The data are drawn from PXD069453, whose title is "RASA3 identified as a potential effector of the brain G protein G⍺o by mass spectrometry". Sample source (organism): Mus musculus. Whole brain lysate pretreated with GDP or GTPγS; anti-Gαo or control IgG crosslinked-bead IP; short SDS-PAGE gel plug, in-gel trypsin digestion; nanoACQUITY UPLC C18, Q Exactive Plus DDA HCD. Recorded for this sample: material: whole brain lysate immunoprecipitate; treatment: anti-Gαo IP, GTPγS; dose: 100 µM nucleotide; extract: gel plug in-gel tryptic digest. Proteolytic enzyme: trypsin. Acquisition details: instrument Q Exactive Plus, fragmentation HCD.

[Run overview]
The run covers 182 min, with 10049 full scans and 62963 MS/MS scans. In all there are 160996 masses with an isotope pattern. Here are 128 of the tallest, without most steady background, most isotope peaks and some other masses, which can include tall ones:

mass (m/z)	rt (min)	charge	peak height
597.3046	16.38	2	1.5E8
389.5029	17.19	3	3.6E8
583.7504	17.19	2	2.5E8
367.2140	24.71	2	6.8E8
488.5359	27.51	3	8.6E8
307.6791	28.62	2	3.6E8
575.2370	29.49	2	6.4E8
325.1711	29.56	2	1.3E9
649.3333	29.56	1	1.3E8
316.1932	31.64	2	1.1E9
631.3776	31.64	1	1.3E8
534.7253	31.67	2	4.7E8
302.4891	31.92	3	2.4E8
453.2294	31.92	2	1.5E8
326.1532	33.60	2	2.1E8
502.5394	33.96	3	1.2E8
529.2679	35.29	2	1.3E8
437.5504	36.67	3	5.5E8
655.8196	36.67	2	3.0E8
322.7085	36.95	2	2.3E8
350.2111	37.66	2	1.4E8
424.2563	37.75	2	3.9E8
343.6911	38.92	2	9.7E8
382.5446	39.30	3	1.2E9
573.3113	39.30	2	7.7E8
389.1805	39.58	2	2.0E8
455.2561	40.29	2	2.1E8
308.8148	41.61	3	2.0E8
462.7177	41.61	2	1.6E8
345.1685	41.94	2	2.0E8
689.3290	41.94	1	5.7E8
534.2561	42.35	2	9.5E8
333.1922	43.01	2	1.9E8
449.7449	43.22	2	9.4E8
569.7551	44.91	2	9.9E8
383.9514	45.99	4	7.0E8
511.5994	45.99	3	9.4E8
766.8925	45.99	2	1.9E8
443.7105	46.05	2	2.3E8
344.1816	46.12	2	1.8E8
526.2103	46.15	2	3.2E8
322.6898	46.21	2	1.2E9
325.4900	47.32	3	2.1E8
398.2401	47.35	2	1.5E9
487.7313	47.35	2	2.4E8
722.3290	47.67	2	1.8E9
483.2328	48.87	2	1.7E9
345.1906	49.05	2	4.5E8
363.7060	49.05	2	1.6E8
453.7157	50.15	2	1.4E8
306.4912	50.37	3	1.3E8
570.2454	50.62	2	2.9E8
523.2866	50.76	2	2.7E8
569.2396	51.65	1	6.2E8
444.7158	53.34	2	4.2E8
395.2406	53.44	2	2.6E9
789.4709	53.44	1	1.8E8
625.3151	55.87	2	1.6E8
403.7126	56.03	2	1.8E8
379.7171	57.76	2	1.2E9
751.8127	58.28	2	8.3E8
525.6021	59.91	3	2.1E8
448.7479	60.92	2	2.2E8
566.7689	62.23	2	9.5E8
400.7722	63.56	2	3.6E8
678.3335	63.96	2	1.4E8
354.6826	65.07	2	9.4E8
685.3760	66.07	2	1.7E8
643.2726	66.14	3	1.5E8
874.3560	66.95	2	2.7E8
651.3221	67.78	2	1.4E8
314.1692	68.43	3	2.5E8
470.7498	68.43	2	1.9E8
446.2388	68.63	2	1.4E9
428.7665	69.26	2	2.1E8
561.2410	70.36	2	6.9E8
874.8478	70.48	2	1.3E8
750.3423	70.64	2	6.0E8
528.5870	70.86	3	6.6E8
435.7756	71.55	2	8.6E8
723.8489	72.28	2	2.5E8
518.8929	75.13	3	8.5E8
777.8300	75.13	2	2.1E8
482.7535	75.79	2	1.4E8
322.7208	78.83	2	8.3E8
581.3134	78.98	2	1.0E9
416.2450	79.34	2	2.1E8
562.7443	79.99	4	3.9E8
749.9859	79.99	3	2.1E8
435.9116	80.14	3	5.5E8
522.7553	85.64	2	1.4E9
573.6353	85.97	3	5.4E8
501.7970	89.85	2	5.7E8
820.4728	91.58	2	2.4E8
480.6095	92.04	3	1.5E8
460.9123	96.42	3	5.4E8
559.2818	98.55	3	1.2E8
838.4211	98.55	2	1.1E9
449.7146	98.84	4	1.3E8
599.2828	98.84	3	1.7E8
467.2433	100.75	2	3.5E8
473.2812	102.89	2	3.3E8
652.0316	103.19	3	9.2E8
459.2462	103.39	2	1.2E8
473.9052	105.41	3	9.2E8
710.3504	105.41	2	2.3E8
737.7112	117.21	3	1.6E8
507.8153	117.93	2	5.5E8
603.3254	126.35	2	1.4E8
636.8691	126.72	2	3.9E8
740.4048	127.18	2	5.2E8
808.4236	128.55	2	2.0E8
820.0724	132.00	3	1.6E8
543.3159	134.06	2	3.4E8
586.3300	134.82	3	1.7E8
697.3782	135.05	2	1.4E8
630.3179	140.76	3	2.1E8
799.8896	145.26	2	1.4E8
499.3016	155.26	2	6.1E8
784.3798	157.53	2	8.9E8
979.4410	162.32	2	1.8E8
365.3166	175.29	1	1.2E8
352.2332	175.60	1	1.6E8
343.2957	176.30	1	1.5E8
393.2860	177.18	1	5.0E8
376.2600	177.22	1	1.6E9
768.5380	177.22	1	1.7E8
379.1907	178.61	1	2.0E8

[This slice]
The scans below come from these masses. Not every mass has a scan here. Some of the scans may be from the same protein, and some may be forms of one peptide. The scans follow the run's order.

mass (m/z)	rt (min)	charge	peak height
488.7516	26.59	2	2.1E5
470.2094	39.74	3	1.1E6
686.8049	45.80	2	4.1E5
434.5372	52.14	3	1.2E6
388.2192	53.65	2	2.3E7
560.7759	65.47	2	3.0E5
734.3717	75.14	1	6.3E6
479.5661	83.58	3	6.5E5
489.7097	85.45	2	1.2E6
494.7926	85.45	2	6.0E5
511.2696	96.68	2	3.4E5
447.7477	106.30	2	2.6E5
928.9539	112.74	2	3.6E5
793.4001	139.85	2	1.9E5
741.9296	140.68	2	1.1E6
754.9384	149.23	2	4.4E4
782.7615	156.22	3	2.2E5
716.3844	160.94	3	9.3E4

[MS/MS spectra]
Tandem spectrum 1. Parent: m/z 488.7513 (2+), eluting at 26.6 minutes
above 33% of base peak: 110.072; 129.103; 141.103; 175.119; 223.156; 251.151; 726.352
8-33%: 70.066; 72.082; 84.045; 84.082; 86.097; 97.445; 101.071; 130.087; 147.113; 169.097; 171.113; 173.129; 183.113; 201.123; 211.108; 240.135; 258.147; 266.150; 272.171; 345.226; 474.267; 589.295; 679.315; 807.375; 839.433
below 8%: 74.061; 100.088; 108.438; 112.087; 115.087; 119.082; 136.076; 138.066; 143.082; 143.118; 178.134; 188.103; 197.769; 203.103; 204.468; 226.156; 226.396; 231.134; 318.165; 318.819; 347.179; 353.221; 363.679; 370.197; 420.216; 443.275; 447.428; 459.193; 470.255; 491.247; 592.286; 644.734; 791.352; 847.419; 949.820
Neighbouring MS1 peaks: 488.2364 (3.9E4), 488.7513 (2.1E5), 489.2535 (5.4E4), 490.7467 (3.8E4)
Possible identities: {"HIHDEGLR": "very high, 99%"}
Protein: Cullin-2 (Cul2, Q9D4H8)
Assigned peaks:
- immonium E-H2O, 84.045
- immonium L/I, 86.097
- immonium H, 110.072
- immonium R-NH3, 112.087
- int. GL-CO, 143.118
- int. GL, 171.113
- y1, 175.119
- a2, 223.156
- b2, 251.151
- y3, 345.226
- y6 2+, 363.679
- b3-H2O, 370.197
- y7 2+, 420.216
- y4, 474.267
- y5, 589.295
- y6, 726.352
- y7, 839.433

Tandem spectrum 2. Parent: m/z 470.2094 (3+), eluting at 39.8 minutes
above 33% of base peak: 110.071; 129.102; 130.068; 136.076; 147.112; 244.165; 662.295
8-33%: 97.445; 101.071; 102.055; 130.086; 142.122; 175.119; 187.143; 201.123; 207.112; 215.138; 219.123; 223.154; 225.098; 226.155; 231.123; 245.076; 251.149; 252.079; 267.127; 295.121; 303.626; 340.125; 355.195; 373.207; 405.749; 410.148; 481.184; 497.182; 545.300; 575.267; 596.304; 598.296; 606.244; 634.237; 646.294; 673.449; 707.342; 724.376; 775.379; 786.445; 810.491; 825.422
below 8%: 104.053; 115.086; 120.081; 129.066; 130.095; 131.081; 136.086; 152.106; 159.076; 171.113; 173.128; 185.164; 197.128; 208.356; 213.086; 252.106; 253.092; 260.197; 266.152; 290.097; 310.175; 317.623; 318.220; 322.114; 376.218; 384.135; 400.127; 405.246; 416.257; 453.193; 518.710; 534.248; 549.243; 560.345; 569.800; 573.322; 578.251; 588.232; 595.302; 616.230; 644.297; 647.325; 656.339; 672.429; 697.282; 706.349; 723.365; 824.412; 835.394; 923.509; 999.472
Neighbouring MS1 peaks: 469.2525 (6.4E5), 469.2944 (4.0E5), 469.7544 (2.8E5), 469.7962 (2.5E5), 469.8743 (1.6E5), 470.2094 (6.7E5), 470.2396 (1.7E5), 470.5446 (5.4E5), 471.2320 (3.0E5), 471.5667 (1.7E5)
Possible identities: {"(+26)-MHDSHLSSDEPK": "high, 90%"}
Protein: Excitatory amino acid transporter 2 (Slc1a2, P43006)
Assigned peaks:
- immonium E, 102.055
- immonium M, 104.053
- immonium H, 110.071
- y1-H2O, 129.102
- a1, 130.068
- y1-NH3, 130.086
- y1, 147.112
- y2-H2O, 226.155
- y2, 244.165
- a2, 267.127
- int. SSD, 290.097
- b2, 295.121
- b5 2+, 317.623
- int. HDS-H2O, 322.114
- int. HDS, 340.125
- y3-H2O, 355.195
- y3, 373.207
- b3, 410.148
- b4, 497.182
- b9 2+, 518.710
- y10-NH3 2+, 549.243
- y5, 575.267
- a5, 606.244
- b5-H2O, 616.230
- b5, 634.237
- y6, 662.295
- y7, 775.379
- y9, 999.472

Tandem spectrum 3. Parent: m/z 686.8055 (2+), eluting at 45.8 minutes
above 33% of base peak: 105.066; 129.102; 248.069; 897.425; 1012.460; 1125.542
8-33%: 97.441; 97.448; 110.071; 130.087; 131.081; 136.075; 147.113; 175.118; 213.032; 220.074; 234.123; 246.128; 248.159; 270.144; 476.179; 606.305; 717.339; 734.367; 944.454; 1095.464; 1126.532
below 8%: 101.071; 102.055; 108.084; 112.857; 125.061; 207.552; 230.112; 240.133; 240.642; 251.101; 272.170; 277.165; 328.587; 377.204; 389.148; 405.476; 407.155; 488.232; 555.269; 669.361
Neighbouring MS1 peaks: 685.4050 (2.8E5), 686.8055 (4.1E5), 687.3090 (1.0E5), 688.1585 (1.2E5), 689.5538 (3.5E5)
Possible identities: {"SC(cam)LDYQTQETK": "very high, 99%"}
Protein: A-kinase anchor protein 10, mitochondrial (Akap10, O88845)
Assigned peaks:
- immonium Q, 101.071
- immonium E, 102.055
- y1-H2O, 129.102
- y1-NH3, 130.087
- immonium Y, 136.075
- y1, 147.113
- a2, 220.074
- int. QT, 230.112
- b2, 248.069
- y2, 248.159
- y3, 377.204
- int. C(cam)LD, 389.148
- int. DYQ, 407.155
- b4, 476.179
- y4-NH3, 488.232
- y5, 606.305
- y6-NH3, 717.339
- y6, 734.367
- y7, 897.425
- y8, 1012.460
- y9, 1125.542

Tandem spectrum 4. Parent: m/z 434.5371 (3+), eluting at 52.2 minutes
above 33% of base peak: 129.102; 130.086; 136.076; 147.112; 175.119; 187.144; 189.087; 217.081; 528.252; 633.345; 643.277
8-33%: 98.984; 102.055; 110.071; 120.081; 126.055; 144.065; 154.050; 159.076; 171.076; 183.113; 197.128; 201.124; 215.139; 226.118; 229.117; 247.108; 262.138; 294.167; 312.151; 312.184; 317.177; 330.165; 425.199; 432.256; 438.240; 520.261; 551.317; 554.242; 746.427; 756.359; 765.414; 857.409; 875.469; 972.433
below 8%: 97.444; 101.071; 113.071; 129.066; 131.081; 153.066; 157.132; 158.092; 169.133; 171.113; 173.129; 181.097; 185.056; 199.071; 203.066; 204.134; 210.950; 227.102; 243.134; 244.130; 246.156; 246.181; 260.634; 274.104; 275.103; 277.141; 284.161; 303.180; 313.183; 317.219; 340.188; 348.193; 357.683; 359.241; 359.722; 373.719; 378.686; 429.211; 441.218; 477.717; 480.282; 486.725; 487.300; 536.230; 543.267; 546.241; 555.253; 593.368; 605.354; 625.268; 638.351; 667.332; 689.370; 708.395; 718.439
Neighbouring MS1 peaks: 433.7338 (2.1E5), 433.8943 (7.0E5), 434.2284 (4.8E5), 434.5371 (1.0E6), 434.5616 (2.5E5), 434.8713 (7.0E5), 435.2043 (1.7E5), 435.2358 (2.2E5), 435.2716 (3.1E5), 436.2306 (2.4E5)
Possible identities: {"SELDTIDSQ(deam)HR": "very high, 99%"}
Protein: Excitatory amino acid transporter 2 (Slc1a2, P43006)
Assigned peaks:
- immonium E, 102.055
- immonium H, 110.071
- y1-NH3, 158.092
- y1, 175.119
- a2, 189.087
- b2-H2O, 199.071
- b2, 217.081
- y2-H2O, 294.167
- b3-H2O, 312.151
- y2, 312.184
- b3, 330.165
- y6 2+, 378.686
- y7 2+, 429.211
- y3, 441.218
- y8-H2O 2+, 477.717
- y8 2+, 486.725
- y4, 528.252
- y9 2+, 543.267
- b5, 546.241
- y5-H2O, 625.268
- y5, 643.277
- y6, 756.359
- y7, 857.409
- y8, 972.433

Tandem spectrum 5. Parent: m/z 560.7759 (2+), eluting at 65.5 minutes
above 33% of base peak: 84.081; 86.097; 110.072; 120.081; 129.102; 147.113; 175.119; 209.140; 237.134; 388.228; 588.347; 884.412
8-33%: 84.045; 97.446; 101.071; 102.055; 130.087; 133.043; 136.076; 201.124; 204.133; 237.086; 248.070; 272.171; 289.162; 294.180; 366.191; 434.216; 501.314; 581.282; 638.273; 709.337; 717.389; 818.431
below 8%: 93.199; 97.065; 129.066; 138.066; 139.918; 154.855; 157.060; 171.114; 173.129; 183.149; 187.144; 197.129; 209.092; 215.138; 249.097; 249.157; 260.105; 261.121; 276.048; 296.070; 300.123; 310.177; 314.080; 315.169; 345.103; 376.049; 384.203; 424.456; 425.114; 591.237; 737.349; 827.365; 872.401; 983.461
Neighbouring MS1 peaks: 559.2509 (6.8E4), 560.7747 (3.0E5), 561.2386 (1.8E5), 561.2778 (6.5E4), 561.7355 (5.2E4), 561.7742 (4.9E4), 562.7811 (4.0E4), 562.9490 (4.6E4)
Possible identities: {"HVFVGGDDFK": "very high, 99%"}
Protein: Inositol-3-phosphate synthase 1 (Isyna1, Q9JHU9)
Assigned peaks:
- immonium K-NH3, 84.081
- immonium H, 110.072
- immonium F, 120.081
- y1-H2O, 129.102
- y1-NH3, 130.087
- y1, 147.113
- a2, 209.140
- b2, 237.134
- y2, 294.180
- int. GGDD, 345.103
- b3-H2O, 366.191
- b3, 384.203
- y6, 638.273
- y7, 737.349
- b8, 827.365
- y8, 884.412

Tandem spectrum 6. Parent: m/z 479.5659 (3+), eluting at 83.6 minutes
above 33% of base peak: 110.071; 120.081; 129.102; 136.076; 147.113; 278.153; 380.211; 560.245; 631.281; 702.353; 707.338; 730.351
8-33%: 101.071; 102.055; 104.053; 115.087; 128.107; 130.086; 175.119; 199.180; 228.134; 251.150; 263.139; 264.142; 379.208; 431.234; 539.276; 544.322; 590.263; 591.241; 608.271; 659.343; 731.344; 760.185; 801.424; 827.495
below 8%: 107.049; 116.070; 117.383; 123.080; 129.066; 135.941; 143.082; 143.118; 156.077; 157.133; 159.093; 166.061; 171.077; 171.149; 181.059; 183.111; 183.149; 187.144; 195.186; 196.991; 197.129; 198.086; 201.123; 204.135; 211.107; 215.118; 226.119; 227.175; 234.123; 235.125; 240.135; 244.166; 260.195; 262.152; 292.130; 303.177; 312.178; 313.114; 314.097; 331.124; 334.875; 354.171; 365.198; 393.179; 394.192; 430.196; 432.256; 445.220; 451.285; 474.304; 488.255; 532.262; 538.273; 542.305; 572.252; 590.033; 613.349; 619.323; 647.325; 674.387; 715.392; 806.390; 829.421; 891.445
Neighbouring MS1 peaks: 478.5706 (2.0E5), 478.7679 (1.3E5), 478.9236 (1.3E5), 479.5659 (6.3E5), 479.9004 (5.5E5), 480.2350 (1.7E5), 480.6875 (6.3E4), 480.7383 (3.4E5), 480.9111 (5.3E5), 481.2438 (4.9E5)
Possible identities: {"(+26)-RFDDAVVQSDMK": "moderate, 80%", "another sequence or form": "very low, 20%"}
Protein: Heat shock cognate 71 kDa protein (Hspa8, P63017), if the peptide is right
Assigned peaks:
- immonium Q, 101.071
- immonium M, 104.053
- immonium F, 120.081
- y1-H2O, 129.102
- y1-NH3, 130.086
- y1, 147.113
- int. VQ, 228.134
- y2, 278.153
- b2-H2O, 312.178
- int. QSD-H2O, 313.114
- int. QSD, 331.124
- y6 2+, 354.171
- y3, 393.179
- int. VQSD, 430.196
- b3, 445.220
- b4, 560.245
- y5-H2O, 590.263
- y5-NH3, 591.241
- y5, 608.271
- b5, 631.281
- a6, 702.353
- y6, 707.338
- b6, 730.351
- a7, 801.424
- b7, 829.421

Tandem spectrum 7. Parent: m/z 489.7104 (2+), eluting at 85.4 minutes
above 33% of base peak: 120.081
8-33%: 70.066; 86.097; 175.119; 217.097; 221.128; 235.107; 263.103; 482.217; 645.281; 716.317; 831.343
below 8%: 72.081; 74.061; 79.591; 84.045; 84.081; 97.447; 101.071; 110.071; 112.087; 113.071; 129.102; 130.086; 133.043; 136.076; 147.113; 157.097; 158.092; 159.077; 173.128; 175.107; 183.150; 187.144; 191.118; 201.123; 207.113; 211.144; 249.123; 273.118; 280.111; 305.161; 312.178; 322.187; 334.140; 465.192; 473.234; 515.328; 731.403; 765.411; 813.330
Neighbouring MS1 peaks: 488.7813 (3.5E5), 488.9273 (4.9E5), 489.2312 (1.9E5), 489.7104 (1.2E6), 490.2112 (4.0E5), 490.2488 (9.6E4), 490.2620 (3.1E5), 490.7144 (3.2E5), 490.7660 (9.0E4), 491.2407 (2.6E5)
Possible identities: {"FDAYC(cam)FR": "very high, 99%"}
Protein: Neurocan core protein (Ncan, P55066)
Assigned peaks:
- immonium R-NH3, 112.087
- immonium F, 120.081
- immonium C(cam), 133.043
- immonium Y, 136.076
- y1-NH3, 158.092
- y1, 175.119
- a2, 235.107
- b2, 263.103
- y2-NH3, 305.161
- y2, 322.187
- b3, 334.140
- y3-NH3, 465.192
- y3, 482.217
- y4, 645.281
- y5, 716.317
- y6-H2O, 813.330
- y6, 831.343

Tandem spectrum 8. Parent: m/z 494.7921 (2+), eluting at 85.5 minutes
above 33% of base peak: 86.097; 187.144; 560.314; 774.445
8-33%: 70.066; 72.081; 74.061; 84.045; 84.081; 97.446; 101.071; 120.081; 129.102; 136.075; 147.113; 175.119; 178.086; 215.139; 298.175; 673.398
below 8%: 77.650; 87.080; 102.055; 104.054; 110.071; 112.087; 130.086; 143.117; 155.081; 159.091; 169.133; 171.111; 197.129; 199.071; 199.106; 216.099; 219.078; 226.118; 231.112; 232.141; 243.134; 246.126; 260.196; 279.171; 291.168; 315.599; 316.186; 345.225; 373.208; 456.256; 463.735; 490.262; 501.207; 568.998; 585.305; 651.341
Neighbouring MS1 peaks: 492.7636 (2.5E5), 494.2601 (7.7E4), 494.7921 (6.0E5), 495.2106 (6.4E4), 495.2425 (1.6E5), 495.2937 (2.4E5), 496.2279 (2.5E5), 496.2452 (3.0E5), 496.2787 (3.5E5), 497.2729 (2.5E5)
Possible identities: {"TLTLSQIGR": "very high, 99%"}
Protein: 26S proteasome non-ATPase regulatory subunit 5 (Psmd5, Q8BJY1)
Assigned peaks:
- a1, 74.061
- immonium Q-NH3, 84.045
- immonium L/I, 86.097
- immonium Q, 101.071
- immonium R-NH3, 112.087
- int. IG-CO, 143.117
- int. IG, 171.111
- y1, 175.119
- a2, 187.144
- b2-H2O, 197.129
- b2, 215.139
- int. SQ, 216.099
- y2, 232.141
- b3-H2O, 298.175
- b3, 316.186
- y3, 345.225
- y4-NH3, 456.256
- y5, 560.314
- y6, 673.398
- y7, 774.445

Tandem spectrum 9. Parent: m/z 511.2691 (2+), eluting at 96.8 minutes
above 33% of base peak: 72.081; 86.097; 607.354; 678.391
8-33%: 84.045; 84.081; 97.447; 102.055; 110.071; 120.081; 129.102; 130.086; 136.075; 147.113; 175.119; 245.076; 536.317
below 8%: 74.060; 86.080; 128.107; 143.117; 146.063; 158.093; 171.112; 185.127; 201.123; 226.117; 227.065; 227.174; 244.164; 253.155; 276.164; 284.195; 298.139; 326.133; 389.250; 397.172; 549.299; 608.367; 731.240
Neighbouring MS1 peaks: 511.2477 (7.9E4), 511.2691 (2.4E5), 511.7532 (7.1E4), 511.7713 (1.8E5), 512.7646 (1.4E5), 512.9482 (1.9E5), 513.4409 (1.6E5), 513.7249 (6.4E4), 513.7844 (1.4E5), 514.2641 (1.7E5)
Possible identities: {"EDVAAFITR": "very high, 99%"}
Protein: Alanine aminotransferase 2 (Gpt2, Q8BGT5)
Assigned peaks:
- immonium V, 72.081
- immonium T, 74.060
- immonium E-H2O, 84.045
- immonium L/I, 86.097
- a1, 102.055
- immonium F, 120.081
- int. VA-CO, 143.117
- y1-NH3, 158.093
- int. VA, 171.112
- y1, 175.119
- b2-H2O, 227.065
- b2, 245.076
- y2, 276.164
- b3-H2O, 326.133
- y3, 389.250
- b4-H2O, 397.172
- y4, 536.317
- y5, 607.354
- y6, 678.391

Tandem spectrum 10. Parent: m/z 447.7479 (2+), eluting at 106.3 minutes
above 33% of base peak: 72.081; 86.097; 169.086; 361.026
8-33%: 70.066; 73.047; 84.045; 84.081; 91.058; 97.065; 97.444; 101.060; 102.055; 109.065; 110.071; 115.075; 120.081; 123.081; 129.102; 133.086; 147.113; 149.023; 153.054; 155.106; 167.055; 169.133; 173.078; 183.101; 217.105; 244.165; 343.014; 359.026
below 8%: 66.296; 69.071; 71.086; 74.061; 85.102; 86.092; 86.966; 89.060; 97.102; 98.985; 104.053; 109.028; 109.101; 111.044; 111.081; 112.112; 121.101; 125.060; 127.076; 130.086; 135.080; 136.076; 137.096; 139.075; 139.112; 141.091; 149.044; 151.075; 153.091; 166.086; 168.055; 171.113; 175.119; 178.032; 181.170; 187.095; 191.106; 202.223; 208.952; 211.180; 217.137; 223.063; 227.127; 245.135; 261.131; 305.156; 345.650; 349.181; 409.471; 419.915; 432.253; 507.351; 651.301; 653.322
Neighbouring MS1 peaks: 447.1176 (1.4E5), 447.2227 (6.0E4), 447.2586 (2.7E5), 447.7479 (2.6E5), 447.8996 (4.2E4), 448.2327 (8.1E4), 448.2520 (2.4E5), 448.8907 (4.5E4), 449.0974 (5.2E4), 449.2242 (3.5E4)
Possible identities: none found

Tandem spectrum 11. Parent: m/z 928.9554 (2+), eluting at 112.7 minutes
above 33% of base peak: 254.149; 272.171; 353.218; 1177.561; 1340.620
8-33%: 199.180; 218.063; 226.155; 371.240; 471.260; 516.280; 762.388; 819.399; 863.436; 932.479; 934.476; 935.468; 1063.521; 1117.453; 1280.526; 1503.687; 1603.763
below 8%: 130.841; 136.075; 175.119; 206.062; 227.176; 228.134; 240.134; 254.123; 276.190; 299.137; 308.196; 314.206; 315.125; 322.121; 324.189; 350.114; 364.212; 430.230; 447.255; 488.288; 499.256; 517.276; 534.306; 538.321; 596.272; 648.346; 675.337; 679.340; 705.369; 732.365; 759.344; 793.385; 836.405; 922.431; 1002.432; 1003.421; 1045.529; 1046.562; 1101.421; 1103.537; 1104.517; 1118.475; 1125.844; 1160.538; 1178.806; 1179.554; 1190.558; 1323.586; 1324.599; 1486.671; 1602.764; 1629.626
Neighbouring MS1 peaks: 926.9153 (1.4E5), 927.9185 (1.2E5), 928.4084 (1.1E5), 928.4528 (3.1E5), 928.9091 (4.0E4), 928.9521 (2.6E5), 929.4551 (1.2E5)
Possible identities: {"INVYYNEAAGNNYVPR": "low, 40%", "another sequence or form": "low, 60%"}
Assigned peaks:
- immonium Y, 136.075
- y1, 175.119
- b2, 228.134
- y2, 272.171
- y3, 371.240
- y4-NH3, 517.276
- y4, 534.306
- y5, 648.346
- y6, 762.388
- b12, 1323.586
- b12 iso1, 1324.599
- b13, 1486.671

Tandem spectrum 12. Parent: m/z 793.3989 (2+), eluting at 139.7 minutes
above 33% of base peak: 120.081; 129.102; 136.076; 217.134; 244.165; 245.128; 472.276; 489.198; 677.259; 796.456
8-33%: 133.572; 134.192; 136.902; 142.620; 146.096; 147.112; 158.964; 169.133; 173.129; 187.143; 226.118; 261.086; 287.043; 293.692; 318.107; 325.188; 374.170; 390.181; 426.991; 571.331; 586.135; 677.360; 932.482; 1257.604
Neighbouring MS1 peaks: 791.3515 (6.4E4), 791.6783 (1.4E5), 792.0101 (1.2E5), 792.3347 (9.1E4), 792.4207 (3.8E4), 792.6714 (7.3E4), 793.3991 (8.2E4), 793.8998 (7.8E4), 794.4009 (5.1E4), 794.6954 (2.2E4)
Possible identities: {"(+26)-FAEDMGIPQVPVEK": "high, 90%"}
Protein: Isoaspartyl peptidase/L-asparaginase (Asrgl1, Q8C0M9)
Assigned peaks:
- immonium F, 120.081
- y1-H2O, 129.102
- a1, 146.096
- y1, 147.112
- a2, 217.134
- int. PQ, 226.118
- b2, 245.128
- int. PQV, 325.188
- b3, 374.170
- y4, 472.276
- b4, 489.198
- b6, 677.259
- y7, 796.456

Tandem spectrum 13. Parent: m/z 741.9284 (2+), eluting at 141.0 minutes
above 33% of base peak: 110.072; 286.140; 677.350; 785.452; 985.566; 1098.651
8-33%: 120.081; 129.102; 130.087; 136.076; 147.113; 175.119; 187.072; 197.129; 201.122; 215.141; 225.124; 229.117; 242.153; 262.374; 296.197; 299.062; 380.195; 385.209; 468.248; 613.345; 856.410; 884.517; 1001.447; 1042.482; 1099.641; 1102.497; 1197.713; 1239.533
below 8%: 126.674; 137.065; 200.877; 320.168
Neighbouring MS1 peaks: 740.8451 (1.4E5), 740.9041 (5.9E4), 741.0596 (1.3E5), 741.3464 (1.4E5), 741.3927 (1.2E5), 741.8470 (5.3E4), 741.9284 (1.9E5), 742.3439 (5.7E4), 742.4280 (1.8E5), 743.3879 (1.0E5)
Possible identities: {"EGVVITVPAIISER": "very high, 99%"}
Protein: Synaptosomal-associated protein 47 (Snap47, Q8R570)
Assigned peaks:
- y1, 175.119
- b2, 187.072
- int. VP, 197.129
- int. TV, 201.122
- int. IT, 215.141
- b3, 286.140
- b4, 385.209
- y7, 785.452
- y8, 884.517
- y9, 985.566
- y10, 1098.651
- y11, 1197.713

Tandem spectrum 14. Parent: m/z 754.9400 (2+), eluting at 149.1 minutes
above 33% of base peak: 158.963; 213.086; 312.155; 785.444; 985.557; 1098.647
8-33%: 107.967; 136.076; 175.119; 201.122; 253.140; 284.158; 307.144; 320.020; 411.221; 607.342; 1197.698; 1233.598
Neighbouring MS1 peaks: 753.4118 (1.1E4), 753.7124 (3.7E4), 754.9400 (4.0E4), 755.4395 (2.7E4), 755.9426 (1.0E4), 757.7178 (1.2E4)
Possible identities: {"(+26)-EGVVITVPAIISER": "low, 40%", "another sequence or form": "low, 60%"}
Protein: Synaptosomal-associated protein 47 (Snap47, Q8R570), if the peptide is right
Assigned peaks:
- y1, 175.119
- int. TV, 201.122
- b2, 213.086
- a3, 284.158
- b3, 312.155
- b4, 411.221
- b6-H2O, 607.342
- y7, 785.444
- y9, 985.557
- y10, 1098.647
- y11, 1197.698

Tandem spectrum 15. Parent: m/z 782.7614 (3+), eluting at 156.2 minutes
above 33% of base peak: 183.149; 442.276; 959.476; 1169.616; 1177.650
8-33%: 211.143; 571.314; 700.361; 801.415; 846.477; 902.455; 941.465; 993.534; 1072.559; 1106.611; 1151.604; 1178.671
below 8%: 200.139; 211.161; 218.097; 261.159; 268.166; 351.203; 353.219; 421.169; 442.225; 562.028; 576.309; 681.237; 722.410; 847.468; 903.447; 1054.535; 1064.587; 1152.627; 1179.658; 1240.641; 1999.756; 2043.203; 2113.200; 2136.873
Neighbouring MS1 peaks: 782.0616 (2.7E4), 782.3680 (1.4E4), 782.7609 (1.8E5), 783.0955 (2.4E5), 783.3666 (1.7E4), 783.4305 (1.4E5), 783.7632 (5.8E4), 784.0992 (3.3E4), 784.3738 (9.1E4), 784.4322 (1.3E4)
Possible identities: {"AKYEQLLFLAPLGTTEEPLGR": "very high, 99%"}
Protein: Arf-GAP with GTPase, ANK repeat and PH domain-containing protein 2 (Agap2, Q3UHD9)
Assigned peaks:
- int. PL-CO, 183.149
- b2, 200.139
- int. PL, 211.143
- int. LF, 261.159
- int. PLG, 268.166
- int. YEQ, 421.169
- y4, 442.276
- y5, 571.314
- y11-H2O 2+, 576.309
- y6, 700.361
- y7, 801.415
- b7, 846.477
- y8, 902.455
- y9-H2O, 941.465
- y9, 959.476
- b8, 993.534
- y10-H2O, 1054.535
- y10, 1072.559
- b9, 1106.611
- y11-H2O, 1151.604
- y11, 1169.616
- b10, 1177.650
- y12, 1240.641

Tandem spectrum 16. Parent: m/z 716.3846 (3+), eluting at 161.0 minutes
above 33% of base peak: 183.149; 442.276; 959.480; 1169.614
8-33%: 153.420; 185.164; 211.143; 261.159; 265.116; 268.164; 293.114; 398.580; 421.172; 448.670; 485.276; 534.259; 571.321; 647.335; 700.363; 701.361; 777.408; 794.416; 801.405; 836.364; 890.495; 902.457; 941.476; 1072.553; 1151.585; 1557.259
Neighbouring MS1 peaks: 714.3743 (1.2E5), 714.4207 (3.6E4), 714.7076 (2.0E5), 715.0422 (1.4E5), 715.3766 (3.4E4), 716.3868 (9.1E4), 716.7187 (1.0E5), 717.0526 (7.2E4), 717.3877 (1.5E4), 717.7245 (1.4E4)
Relative to scan 15, this peptide measures about 199.13 Da lighter. The peaks in common include scan 15's y4, y5, y6, y7, y8, y9, y10 and y11. Shifted by that mass: that scan's b7 to 647.335 (b5 here), b8 to 794.416 (b6 here).
Possible identities: {"YEQLLFLAPLGTTEEPLGR": "very high, 99%"}
Protein: Arf-GAP with GTPase, ANK repeat and PH domain-containing protein 2 (Agap2, Q3UHD9)
Assigned peaks:
- int. PL-CO, 183.149
- int. PL, 211.143
- int. LF, 261.159
- a2, 265.116
- int. PLG, 268.164
- b2, 293.114
- b3, 421.172
- y4, 442.276
- b4, 534.259
- y5, 571.321
- b5, 647.335
- y6, 700.363
- b6, 794.416
- y7, 801.405
- y8, 902.457
- y9-H2O, 941.476
- y9, 959.480
- y10, 1072.553
- y11, 1169.614

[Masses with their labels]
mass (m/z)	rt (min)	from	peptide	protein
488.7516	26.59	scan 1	HIHDEGLR	Cul2
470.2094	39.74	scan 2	(+26)-MHDSHLSSDEPK	Slc1a2
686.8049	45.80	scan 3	SC(cam)LDYQTQETK	Akap10
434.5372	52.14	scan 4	SELDTIDSQ(deam)HR	Slc1a2
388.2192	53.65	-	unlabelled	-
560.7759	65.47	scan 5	HVFVGGDDFK	Isyna1
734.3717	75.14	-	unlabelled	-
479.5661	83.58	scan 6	(+26)-RFDDAVVQSDMK (uncertain)	Hspa8, if the peptide is right
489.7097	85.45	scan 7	FDAYC(cam)FR	Ncan
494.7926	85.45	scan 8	TLTLSQIGR	Psmd5
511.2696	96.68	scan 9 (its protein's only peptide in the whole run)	EDVAAFITR	Gpt2 (rests on one peptide)
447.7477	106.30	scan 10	unlabelled	-
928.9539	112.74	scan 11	INVYYNEAAGNNYVPR (only a guess)	-
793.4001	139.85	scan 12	(+26)-FAEDMGIPQVPVEK	Asrgl1
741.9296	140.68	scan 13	EGVVITVPAIISER	Snap47
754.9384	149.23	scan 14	(+26)-EGVVITVPAIISER (only a guess)	Snap47, if the peptide is right
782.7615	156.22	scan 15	AKYEQLLFLAPLGTTEEPLGR	Agap2
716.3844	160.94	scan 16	YEQLLFLAPLGTTEEPLGR	Agap2

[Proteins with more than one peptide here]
- Scans 2 and 4: 2 peptides of Excitatory amino acid transporter 2 (Slc1a2, P43006). These scans cover residues 18-29 and 498-508 of its 572 residues.
- Scans 15 and 16: 2 peptides of Arf-GAP with GTPase, ANK repeat and PH domain-containing protein 2 (Agap2, Q3UHD9). These scans cover residues 1030-1050 of its 1186 residues.